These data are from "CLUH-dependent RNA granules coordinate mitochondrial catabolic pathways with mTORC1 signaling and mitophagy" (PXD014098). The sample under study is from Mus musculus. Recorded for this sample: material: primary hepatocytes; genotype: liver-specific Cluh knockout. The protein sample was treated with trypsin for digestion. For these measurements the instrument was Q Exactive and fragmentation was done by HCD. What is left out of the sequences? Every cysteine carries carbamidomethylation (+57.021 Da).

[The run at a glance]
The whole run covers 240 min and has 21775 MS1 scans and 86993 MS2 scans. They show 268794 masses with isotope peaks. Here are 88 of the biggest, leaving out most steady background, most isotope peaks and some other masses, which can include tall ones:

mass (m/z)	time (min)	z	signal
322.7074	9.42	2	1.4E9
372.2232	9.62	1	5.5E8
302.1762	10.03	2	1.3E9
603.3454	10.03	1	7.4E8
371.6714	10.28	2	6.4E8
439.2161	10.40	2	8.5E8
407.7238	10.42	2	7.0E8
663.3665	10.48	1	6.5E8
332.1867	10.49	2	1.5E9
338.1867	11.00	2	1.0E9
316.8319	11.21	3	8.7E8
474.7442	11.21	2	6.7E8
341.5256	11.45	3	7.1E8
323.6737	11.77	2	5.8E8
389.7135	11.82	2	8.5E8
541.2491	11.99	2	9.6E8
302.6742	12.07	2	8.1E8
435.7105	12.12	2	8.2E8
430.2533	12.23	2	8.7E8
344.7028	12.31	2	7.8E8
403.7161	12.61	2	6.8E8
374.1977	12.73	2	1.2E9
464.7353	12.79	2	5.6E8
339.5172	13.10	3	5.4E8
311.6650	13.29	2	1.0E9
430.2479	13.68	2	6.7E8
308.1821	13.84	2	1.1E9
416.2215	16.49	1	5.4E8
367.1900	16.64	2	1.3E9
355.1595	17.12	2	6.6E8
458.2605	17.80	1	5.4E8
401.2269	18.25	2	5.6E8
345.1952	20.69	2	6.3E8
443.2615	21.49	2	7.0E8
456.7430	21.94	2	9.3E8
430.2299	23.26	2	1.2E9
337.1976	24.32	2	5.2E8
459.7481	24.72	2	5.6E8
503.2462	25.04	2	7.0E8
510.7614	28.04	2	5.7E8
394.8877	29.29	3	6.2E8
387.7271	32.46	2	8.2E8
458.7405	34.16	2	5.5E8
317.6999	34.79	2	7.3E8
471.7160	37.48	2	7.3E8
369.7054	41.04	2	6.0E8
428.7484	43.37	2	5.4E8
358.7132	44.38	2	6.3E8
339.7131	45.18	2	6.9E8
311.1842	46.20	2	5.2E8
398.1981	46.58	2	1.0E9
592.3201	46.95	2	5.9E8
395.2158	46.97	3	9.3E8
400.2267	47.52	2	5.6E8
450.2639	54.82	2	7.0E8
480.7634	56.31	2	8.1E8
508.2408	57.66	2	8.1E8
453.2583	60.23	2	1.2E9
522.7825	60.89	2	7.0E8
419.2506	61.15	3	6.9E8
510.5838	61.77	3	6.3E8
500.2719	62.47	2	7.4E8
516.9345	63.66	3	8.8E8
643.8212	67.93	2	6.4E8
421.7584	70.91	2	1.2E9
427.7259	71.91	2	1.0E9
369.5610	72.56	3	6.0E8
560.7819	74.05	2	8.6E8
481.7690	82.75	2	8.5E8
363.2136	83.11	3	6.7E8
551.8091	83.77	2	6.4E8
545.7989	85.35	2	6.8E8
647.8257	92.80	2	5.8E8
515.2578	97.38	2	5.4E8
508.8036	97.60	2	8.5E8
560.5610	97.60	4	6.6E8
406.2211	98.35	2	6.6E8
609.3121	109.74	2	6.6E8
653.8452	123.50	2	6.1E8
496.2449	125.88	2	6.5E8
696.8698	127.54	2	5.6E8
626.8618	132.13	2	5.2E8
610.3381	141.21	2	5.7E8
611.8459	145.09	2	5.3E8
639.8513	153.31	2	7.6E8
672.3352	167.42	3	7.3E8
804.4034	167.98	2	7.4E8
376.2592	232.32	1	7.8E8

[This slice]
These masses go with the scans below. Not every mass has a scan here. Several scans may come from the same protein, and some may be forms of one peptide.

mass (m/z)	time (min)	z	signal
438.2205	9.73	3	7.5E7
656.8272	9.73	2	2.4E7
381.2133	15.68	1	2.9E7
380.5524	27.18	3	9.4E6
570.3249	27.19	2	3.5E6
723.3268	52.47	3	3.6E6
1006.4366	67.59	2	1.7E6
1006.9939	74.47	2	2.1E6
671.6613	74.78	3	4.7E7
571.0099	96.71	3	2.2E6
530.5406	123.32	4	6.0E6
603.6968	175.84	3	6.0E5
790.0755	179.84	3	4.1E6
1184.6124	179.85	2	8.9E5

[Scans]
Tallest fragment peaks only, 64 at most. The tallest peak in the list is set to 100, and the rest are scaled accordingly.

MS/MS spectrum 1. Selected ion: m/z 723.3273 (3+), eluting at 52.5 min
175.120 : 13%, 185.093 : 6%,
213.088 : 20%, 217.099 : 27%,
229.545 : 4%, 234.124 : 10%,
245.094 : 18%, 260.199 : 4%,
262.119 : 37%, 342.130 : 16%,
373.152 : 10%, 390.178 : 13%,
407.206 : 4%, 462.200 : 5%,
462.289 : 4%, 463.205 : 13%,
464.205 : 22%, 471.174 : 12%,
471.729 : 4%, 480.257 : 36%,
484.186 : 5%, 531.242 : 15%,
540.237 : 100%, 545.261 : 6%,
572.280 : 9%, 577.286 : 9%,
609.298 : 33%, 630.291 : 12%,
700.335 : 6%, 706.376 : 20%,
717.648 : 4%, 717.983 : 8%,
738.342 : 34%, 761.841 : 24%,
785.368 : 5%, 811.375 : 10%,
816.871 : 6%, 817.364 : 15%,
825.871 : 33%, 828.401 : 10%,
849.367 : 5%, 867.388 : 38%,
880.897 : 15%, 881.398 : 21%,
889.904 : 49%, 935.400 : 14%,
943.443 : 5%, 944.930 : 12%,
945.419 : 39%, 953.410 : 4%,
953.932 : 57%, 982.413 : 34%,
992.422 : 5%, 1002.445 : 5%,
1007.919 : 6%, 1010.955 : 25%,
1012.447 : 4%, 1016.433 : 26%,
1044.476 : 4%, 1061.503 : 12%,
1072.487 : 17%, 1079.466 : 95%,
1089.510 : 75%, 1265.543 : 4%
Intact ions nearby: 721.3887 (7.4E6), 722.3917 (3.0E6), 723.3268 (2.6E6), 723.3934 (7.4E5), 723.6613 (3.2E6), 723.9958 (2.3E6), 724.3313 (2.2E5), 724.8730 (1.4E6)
Best match: FNQQQRTGEPDEEEGTFR
ID confidence: very strong, 99%
Peak labels:
175.12 → y1
185.09 → int PD-CO
213.09 → int PD
234.12 → a2
245.09 → b2-NH3
262.12 → b2
342.13 → int EPD
373.15 → b3-NH3
390.18 → b3
471.17 → int EPDE
471.73 → b8-H2O²⁺
480.26 → y4
540.24 → y9²⁺
545.26 → b9²⁺
609.30 → y5
717.65 → precursor-NH3³⁺
717.98 → precursor-NH3³⁺ 13C
738.34 → y6
761.84 → y13²⁺
785.37 → b6-NH3
816.87 → y14-H2O²⁺
817.36 → y14-NH3²⁺
825.87 → y14²⁺
867.39 → y7
880.90 → y15-H2O²⁺
881.40 → y15-H2O²⁺ 13C
889.90 → y15²⁺
943.44 → b8-NH3
944.93 → y16-H2O²⁺
945.42 → y16-NH3²⁺
953.93 → y16²⁺
982.41 → y8
1002.45 → y17-NH3²⁺
1010.96 → y17²⁺
1072.49 → b9-NH3
1079.47 → y9
1089.51 → b9

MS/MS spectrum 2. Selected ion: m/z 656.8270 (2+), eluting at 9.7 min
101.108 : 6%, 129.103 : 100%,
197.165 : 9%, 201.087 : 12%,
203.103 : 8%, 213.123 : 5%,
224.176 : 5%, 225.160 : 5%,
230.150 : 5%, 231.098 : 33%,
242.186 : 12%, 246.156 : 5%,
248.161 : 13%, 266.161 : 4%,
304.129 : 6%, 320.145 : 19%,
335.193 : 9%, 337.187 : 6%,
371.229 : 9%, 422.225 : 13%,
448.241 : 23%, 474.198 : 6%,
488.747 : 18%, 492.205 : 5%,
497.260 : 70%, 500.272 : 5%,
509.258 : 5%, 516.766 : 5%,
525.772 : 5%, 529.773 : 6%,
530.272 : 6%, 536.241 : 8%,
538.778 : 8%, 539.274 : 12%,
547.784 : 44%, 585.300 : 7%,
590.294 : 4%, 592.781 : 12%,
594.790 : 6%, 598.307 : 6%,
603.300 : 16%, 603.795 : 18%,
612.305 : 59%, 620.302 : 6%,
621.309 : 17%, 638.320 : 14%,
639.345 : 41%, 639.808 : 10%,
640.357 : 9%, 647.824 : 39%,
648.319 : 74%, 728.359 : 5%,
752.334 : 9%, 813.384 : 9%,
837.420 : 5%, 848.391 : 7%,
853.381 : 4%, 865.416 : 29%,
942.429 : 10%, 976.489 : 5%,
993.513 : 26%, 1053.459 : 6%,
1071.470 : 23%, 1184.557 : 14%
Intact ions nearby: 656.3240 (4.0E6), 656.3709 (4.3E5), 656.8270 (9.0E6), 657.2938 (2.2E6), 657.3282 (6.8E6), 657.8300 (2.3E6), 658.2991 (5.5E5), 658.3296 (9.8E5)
Best match: KLEENNHKTEA
ID confidence: very strong, 99%
Peak labels:
101.11 → a1
201.09 → y2-H2O
203.10 → int TE-CO
224.18 → b2-H2O
225.16 → b2-NH3
230.15 → int KT
231.10 → int TE
242.19 → b2
266.16 → int HK
320.15 → y3
371.23 → b3
448.24 → y4
488.75 → b8-NH3²⁺
497.26 → b8²⁺
500.27 → b4
536.24 → y9²⁺
538.78 → b9-H2O²⁺
539.27 → b9-NH3²⁺
547.78 → b9²⁺
585.30 → y5
592.78 → y10²⁺
603.30 → b10-H2O²⁺
603.80 → b10-NH3²⁺
612.31 → b10²⁺
647.82 → precursor-H2O²⁺
648.32 → precursor-NH3²⁺
728.36 → b6
813.38 → y7
837.42 → a7
848.39 → b7-NH3
865.42 → b7
942.43 → y8
976.49 → b8-NH3
993.51 → b8
1053.46 → y9-H2O
1071.47 → y9
1184.56 → y10

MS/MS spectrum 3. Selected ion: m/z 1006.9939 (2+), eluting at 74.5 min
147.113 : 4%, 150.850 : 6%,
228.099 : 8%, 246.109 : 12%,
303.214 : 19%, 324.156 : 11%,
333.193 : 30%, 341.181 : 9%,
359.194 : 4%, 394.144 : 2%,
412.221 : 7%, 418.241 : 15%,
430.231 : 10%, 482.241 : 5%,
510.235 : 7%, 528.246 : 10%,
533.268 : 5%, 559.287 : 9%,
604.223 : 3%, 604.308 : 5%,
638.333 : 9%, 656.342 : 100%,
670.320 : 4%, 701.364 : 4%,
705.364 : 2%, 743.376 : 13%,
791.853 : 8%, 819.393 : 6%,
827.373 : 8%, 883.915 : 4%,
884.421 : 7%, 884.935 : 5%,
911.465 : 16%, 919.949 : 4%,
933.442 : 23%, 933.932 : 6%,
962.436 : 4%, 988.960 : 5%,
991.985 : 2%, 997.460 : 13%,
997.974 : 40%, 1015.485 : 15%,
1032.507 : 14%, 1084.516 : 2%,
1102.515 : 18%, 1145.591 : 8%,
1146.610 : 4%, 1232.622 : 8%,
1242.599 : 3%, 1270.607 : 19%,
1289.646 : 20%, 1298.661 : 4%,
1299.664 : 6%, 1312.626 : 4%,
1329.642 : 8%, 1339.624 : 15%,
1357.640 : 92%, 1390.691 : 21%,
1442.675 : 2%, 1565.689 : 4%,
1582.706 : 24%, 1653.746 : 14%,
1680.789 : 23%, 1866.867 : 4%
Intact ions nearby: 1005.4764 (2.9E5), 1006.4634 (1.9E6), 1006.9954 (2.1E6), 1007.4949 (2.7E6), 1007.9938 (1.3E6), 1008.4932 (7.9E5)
Best match: SSAGLREGQESPASPPEWK
ID confidence: strong, 90%
Peak labels:
147.11 → y1
228.10 → b3-H2O
246.11 → b3
324.16 → int PPE
333.19 → y2
510.24 → int PPEW
559.29 → y4
638.33 → y5-H2O
656.34 → y5
670.32 → b14-H2O²⁺
701.36 → b7
743.38 → y6
911.47 → y8
919.95 → y17²⁺
933.93 → b18²⁺
1015.49 → b10
1102.52 → b11
1270.61 → b13
1312.63 → y12
1329.64 → a14
1339.62 → b14-H2O
1357.64 → b14
1680.79 → b17
1866.87 → b18

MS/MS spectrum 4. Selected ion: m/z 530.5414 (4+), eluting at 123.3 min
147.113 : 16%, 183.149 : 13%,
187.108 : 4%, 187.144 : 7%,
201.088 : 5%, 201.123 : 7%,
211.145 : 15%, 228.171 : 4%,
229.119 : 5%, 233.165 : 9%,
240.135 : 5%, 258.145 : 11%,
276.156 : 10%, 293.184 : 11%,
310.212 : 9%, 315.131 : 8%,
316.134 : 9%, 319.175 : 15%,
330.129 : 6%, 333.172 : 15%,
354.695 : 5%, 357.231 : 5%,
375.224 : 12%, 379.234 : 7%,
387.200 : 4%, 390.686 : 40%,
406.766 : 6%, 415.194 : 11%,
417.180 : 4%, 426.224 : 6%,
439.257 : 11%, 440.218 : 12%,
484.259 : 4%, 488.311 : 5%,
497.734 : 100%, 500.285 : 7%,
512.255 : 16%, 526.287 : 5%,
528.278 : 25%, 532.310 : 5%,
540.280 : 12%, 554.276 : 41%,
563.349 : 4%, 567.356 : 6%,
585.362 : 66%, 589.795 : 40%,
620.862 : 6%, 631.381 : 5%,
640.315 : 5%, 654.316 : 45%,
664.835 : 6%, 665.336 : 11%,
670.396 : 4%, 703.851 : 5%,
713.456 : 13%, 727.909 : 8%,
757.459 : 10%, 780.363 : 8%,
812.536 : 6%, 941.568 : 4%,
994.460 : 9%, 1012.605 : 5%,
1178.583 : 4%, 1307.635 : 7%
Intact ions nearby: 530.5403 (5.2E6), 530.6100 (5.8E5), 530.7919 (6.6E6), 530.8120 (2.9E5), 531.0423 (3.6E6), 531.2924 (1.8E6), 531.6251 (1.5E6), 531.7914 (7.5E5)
Best match: [Acetyl]-SRELHDVDLAEVKPLVEK
ID confidence: very strong, 99%
Peak labels:
147.11 → y1
183.15 → int PL-CO
201.09 → int AE
201.12 → int DL-CO
211.15 → int PL
228.17 → int VK
229.12 → int DL
258.15 → y2-H2O
276.16 → y2
293.18 → y5²⁺
310.21 → int PLV
330.13 → int DVD
333.17 → b5²⁺
357.23 → y6²⁺
375.22 → y3
387.20 → a3
390.69 → b6²⁺
406.77 → y7²⁺
415.19 → b3
439.26 → int PLVE
440.22 → b7²⁺
488.31 → y4
497.73 → b8²⁺
500.29 → a4
526.29 → precursor-NH3⁴⁺
528.28 → b4
554.28 → b9²⁺
563.35 → y10²⁺
567.36 → y5-H2O
585.36 → y5
589.80 → b10²⁺
620.86 → y11²⁺
654.32 → b11²⁺
665.34 → b5
670.40 → y12²⁺
703.85 → b12²⁺
713.46 → y6
727.91 → y13²⁺
780.36 → b6
941.57 → y8
994.46 → b8
1012.61 → y9
1178.58 → b10
1307.64 → b11

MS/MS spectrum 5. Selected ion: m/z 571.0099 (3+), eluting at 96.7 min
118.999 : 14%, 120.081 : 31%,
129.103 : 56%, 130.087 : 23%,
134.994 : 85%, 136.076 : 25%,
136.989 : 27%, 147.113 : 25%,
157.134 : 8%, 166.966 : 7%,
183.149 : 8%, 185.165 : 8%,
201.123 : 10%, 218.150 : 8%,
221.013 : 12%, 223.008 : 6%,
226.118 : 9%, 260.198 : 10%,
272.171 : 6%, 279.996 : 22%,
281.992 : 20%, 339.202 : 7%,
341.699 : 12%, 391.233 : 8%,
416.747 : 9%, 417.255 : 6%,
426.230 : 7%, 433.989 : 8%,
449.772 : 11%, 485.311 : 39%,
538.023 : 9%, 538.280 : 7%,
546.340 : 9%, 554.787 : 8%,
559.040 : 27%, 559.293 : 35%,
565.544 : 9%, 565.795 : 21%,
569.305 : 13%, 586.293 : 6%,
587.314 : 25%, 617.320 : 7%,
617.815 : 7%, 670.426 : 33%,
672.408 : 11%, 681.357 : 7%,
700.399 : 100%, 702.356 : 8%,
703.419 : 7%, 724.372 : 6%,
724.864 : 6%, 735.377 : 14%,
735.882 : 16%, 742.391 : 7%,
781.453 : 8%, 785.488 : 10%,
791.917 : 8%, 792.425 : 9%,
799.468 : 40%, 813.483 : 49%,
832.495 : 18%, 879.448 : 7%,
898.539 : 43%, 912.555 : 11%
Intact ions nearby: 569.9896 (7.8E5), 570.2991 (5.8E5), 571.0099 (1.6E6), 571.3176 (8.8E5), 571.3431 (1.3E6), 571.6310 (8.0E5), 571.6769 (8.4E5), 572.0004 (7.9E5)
Best match: RESLTLIVEGKPQIK
ID confidence: very strong, 99%
Peak labels:
129.10 → y1-H2O
130.09 → y1-NH3
147.11 → y1
260.20 → y2
339.20 → int PQI
341.70 → b6-H2O²⁺
391.23 → y7-H2O²⁺
449.77 → y8²⁺
485.31 → y4
569.31 → b5-H2O
587.31 → b5
670.43 → y6
672.41 → a6
700.40 → b6
781.45 → y7-H2O
785.49 → a7
799.47 → y7
813.48 → b7
898.54 → y8
912.56 → b8

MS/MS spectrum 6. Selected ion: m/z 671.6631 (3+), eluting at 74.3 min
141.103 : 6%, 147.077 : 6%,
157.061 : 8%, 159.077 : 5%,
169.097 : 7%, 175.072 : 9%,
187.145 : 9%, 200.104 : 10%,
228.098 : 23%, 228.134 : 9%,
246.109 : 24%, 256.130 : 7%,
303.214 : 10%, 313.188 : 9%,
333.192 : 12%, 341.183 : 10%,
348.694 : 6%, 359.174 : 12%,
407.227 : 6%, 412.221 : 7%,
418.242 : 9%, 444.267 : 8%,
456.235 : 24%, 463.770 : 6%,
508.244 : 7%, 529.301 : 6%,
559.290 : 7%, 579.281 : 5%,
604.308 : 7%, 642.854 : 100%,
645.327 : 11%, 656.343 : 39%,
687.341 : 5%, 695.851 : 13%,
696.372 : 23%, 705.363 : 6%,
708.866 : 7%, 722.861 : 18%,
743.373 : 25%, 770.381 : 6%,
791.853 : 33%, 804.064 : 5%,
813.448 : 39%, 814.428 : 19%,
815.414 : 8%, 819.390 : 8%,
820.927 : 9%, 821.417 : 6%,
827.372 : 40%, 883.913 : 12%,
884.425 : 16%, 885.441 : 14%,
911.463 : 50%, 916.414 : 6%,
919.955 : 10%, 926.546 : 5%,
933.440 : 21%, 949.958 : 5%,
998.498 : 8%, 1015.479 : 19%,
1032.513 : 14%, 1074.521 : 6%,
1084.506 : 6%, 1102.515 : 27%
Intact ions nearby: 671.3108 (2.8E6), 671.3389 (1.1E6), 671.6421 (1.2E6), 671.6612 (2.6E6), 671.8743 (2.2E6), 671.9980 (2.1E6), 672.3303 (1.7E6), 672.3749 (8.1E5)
The same neutral mass as scan 3, in a different charge state and at about the same time. Recurring here: scan 3's b10, b11, y2, y4, y5, y6, y8 and y17²⁺.
Best match: SSAGLREGQESPASPPEWK
ID confidence: strong, 90%
Peak labels:
147.08 → a2
157.06 → b2-H2O
175.07 → b2
228.10 → b3-H2O
246.11 → b3
256.13 → int SPA
333.19 → y2
456.24 → y8²⁺
508.24 → b10²⁺
559.29 → y4
579.28 → int PASPPE
656.34 → y5
743.37 → y6
911.46 → y8
919.96 → y17²⁺
998.50 → y9
1015.48 → b10
1074.52 → a11
1084.51 → b11-H2O
1102.52 → b11

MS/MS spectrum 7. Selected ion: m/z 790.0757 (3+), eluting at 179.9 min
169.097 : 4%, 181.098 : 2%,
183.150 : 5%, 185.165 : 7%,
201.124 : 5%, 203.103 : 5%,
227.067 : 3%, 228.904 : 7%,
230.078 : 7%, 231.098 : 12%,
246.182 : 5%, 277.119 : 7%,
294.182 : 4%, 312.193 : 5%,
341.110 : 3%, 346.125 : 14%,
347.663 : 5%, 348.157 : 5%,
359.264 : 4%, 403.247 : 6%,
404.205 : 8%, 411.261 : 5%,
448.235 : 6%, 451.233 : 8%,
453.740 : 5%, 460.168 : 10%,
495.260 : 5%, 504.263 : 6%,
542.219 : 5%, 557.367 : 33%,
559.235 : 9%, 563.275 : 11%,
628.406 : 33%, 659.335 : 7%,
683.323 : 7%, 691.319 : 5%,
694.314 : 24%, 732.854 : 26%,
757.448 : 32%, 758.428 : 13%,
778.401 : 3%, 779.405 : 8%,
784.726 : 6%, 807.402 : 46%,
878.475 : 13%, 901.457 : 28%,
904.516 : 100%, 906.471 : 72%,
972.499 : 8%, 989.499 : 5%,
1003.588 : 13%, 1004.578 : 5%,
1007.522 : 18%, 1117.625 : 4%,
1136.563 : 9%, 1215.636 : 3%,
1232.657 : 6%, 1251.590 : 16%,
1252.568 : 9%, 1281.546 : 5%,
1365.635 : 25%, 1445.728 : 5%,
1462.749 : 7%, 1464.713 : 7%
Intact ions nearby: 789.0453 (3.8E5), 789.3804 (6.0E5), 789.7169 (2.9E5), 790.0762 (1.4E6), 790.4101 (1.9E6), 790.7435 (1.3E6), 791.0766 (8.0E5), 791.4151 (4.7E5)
Best match: RFVCMLVTEDNVFEAPTLVK
ID confidence: very strong, 99%
Peak labels:
169.10 → int AP
201.12 → int VT
203.10 → int TE-CO
230.08 → int DN
231.10 → int TE
246.18 → y2
277.12 → int FE
294.18 → int PTL-H2O
312.19 → int PTL
346.13 → int TED
347.66 → b5²⁺
348.16 → int FEA
359.26 → y3
403.25 → b3
404.21 → b6²⁺
411.26 → int PTLV
453.74 → b7²⁺
460.17 → int TEDN
495.26 → b8-H2O²⁺
504.26 → b8²⁺
557.37 → y5
563.28 → b4
628.41 → y6
683.32 → b11²⁺
694.31 → b5
732.85 → b12²⁺
757.45 → y7
779.41 → a6
807.40 → b6
878.48 → a7
904.52 → y8
906.47 → b7
989.50 → b8-H2O
1003.59 → y9
1007.52 → b8
1117.63 → y10
1136.56 → b9
1215.64 → y11-NH3
1232.66 → y11
1251.59 → b10
1365.64 → b11
1445.73 → y13-NH3
1462.75 → y13
1464.71 → b12

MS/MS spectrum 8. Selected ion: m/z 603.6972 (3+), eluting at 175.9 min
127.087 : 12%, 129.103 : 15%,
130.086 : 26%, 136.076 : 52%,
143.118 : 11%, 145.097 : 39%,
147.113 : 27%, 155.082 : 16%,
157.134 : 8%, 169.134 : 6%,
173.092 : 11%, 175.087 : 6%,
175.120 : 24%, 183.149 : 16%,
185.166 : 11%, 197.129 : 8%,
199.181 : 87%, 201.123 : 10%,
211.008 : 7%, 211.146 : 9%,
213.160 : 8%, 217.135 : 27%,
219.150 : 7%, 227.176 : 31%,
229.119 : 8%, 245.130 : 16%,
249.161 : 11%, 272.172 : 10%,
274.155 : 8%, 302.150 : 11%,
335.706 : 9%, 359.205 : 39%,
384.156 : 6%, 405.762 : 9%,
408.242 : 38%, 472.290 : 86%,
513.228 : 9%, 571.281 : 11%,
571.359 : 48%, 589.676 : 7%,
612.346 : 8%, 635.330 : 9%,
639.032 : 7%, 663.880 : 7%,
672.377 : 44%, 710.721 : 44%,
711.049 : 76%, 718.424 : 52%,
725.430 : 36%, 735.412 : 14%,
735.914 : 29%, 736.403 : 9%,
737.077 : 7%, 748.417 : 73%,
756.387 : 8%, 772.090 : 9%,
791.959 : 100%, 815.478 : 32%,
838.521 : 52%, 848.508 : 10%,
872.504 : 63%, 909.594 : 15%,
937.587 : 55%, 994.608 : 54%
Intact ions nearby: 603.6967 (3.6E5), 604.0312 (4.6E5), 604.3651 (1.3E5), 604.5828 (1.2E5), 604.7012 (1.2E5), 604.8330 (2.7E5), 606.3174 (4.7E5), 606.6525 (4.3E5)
Best match: LLINRDLVGPFVLSPR
ID confidence: very strong, 99%
Peak labels:
127.09 → int GP-CO
155.08 → int GP
175.12 → y1
185.17 → int LV-CO
199.18 → a2
201.12 → int LS
213.16 → int LV
217.14 → int PF-CO
227.18 → b2
229.12 → int DL
245.13 → int PF
272.17 → y2
302.15 → int GPF
359.21 → y3
408.24 → y7²⁺
472.29 → y4
571.36 → y5
718.42 → y6
725.43 → b6
735.41 → y13²⁺
791.96 → y14²⁺
815.48 → y7
838.52 → b7
848.51 → y15²⁺
872.50 → y8
909.59 → a8
937.59 → b8
994.61 → b9

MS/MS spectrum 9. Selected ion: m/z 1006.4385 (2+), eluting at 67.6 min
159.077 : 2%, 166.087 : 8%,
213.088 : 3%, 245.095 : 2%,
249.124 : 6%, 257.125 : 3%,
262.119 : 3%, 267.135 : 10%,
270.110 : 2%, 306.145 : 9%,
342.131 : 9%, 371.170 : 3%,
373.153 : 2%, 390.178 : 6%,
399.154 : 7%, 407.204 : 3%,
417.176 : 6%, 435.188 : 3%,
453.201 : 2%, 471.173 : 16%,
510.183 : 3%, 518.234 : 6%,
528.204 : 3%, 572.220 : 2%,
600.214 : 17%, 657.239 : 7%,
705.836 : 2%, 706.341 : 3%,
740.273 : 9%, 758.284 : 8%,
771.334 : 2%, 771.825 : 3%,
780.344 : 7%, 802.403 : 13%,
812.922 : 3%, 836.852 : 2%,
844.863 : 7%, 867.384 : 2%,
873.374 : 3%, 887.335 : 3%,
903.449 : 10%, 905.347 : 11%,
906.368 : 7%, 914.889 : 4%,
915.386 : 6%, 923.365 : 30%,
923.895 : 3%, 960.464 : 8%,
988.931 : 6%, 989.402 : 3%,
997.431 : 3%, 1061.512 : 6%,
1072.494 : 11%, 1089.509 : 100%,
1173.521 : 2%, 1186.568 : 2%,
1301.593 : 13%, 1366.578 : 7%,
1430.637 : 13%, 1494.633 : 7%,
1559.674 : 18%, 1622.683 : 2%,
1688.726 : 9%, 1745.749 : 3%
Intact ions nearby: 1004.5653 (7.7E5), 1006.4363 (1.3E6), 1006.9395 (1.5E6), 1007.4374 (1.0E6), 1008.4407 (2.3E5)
Compared with scan 1, the neutral mass is about 156.10 Da lighter. Recurring here: that scan's b2, b3 and b9. Moved by the same mass: scan 1's y5 to 453.20 (y4 here), y9 to 923.37 (y8 here).
Best match: FNQQQRTGEPDEEEGTF
ID confidence: very strong, 99%
Peak labels:
159.08 → int TG
166.09 → y1
213.09 → int PD
245.10 → b2-NH3
249.12 → y2-H2O
257.13 → int QQ
262.12 → b2
267.14 → y2
306.15 → y3-H2O
342.13 → int EPD
371.17 → int NQQ
373.15 → b3-NH3
390.18 → b3
399.15 → int GEPD
435.19 → y4-H2O
453.20 → y4
471.17 → int EPDE
518.23 → b4
600.21 → int PDEEE
657.24 → int PDEEEG
771.33 → b13-H2O²⁺
771.83 → b13-NH3²⁺
780.34 → b13²⁺
802.40 → b6
844.86 → b14²⁺
873.37 → b15²⁺
903.45 → b7
905.35 → y8-H2O
914.89 → b16-H2O²⁺
915.39 → b16-NH3²⁺
923.37 → y8
923.90 → b16²⁺
960.46 → b8
997.43 → precursor-H2O²⁺
1061.51 → a9
1072.49 → b9-NH3
1089.51 → b9
1186.57 → b10
1301.59 → b11
1366.58 → y12
1430.64 → b12
1494.63 → y13
1559.67 → b13
1622.68 → y14
1688.73 → b14
1745.75 → b15

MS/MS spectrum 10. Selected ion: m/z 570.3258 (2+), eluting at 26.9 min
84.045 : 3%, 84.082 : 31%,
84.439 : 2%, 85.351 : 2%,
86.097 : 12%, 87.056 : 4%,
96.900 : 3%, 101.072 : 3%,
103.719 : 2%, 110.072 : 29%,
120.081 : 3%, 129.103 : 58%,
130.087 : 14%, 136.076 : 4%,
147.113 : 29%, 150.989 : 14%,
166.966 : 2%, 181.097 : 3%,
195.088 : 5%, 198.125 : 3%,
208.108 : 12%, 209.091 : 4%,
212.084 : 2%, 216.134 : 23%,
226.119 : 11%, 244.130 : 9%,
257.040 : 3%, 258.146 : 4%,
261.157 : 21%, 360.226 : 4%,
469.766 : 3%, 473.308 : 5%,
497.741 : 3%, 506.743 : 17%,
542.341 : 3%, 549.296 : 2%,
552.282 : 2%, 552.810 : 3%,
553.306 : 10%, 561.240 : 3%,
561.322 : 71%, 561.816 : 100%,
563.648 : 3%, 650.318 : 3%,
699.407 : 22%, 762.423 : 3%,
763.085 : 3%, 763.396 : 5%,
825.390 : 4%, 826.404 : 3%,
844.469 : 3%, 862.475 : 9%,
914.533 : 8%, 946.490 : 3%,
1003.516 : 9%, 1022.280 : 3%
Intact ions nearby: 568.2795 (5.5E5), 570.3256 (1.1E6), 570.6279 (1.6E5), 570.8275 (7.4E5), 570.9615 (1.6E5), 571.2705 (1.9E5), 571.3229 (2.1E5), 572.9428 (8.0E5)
Best match: QPSKPEIVNK
ID confidence: very strong, 99%
Peak labels:
84.05 → Imm-E-H2O
84.08 → Imm-K-NH3
86.10 → Imm-L/I
87.06 → Imm-N
101.07 → a1
129.10 → y1-H2O
130.09 → y1-NH3
147.11 → y1
198.13 → a2
208.11 → b2-H2O
209.09 → b2-NH3
216.13 → int SK
226.12 → b2
244.13 → y2-NH3
261.16 → y2
360.23 → y3
473.31 → y4
561.32 → precursor-H2O²⁺
561.82 → precursor-NH3²⁺
650.32 → b6-NH3
699.41 → y6
762.42 → b7-H2O
763.40 → b7-NH3
862.48 → b8-NH3
914.53 → y8

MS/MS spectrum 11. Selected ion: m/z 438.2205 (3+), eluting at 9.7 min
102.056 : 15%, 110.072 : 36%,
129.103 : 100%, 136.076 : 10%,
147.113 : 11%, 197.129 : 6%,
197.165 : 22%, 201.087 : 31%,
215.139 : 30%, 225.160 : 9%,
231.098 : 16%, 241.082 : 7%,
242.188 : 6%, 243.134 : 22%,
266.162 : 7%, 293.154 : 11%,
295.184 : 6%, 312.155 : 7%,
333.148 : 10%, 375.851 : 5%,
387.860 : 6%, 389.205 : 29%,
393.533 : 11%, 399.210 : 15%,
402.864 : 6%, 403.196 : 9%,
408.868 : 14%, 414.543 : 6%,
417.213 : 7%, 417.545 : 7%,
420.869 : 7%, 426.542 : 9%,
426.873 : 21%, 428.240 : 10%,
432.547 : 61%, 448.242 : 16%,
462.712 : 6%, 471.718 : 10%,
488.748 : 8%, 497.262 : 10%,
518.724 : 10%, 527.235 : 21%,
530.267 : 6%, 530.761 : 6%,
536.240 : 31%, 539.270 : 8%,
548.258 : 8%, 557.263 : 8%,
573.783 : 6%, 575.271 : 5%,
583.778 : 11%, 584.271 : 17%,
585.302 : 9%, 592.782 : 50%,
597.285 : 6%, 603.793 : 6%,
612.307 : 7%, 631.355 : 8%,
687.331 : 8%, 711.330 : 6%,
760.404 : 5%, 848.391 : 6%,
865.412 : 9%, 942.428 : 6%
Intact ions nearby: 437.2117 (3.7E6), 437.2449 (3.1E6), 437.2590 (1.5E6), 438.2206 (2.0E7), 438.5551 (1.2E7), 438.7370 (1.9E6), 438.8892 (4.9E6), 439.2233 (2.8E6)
The same neutral mass as scan 2, in a different charge state and at about the same time. The peaks in common include that scan's b7, b8²⁺, b10²⁺, y4, y5, y8, y9²⁺ and y10²⁺.
Best match: KLEENNHKTEA
ID confidence: very strong, 99%
Peak labels:
102.06 → Imm-E
110.07 → Imm-H
201.09 → y2-H2O
215.14 → int LE-CO
225.16 → b2-NH3
231.10 → int TE
242.19 → b2
243.13 → int LE
266.16 → int HK
293.15 → y5²⁺
432.55 → precursor-NH3³⁺
448.24 → y4
462.71 → y8-H2O²⁺
471.72 → y8²⁺
488.75 → b8-NH3²⁺
497.26 → b8²⁺
527.24 → y9-H2O²⁺
536.24 → y9²⁺
539.27 → b9-NH3²⁺
583.78 → y10-H2O²⁺
584.27 → y10-NH3²⁺
585.30 → y5
592.78 → y10²⁺
597.29 → b5-NH3
603.79 → b10-NH3²⁺
612.31 → b10²⁺
711.33 → b6-NH3
848.39 → b7-NH3
865.41 → b7
942.43 → y8

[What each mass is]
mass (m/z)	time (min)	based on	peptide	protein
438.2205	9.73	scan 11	KLEENNHKTEA	Alcam
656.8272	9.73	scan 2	KLEENNHKTEA	Alcam
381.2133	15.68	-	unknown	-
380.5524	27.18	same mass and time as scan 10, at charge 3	QPSKPEIVNK	Alcam
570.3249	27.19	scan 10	QPSKPEIVNK	Alcam
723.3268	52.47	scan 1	FNQQQRTGEPDEEEGTFR	Fxyd1
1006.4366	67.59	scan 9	FNQQQRTGEPDEEEGTF	Fxyd1
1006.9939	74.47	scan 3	SSAGLREGQESPASPPEWK	Dmgdh
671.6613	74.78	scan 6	SSAGLREGQESPASPPEWK	Dmgdh
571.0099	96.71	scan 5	RESLTLIVEGKPQIK	Alcam
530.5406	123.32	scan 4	[Acetyl]-SRELHDVDLAEVKPLVEK	Ndrg1
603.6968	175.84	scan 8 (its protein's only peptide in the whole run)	LLINRDLVGPFVLSPR	Sirt3 (rests on one peptide)
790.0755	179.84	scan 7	RFVCMLVTEDNVFEAPTLVK	Alcam
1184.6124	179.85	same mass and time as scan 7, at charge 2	RFVCMLVTEDNVFEAPTLVK	Alcam

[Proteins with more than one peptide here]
- Scans 1 and 9: 2 peptides of Phospholemman (Fxyd1, Q9Z239). These scans cover residues 64-81 of its 92 residues.
- Scans 2, 5, 7, 10 and 11: 4 peptides of CD166 antigen (Alcam, Q61490). These scans cover residues 110-129, 133-142, 405-419 and 573-583 of its 583 residues.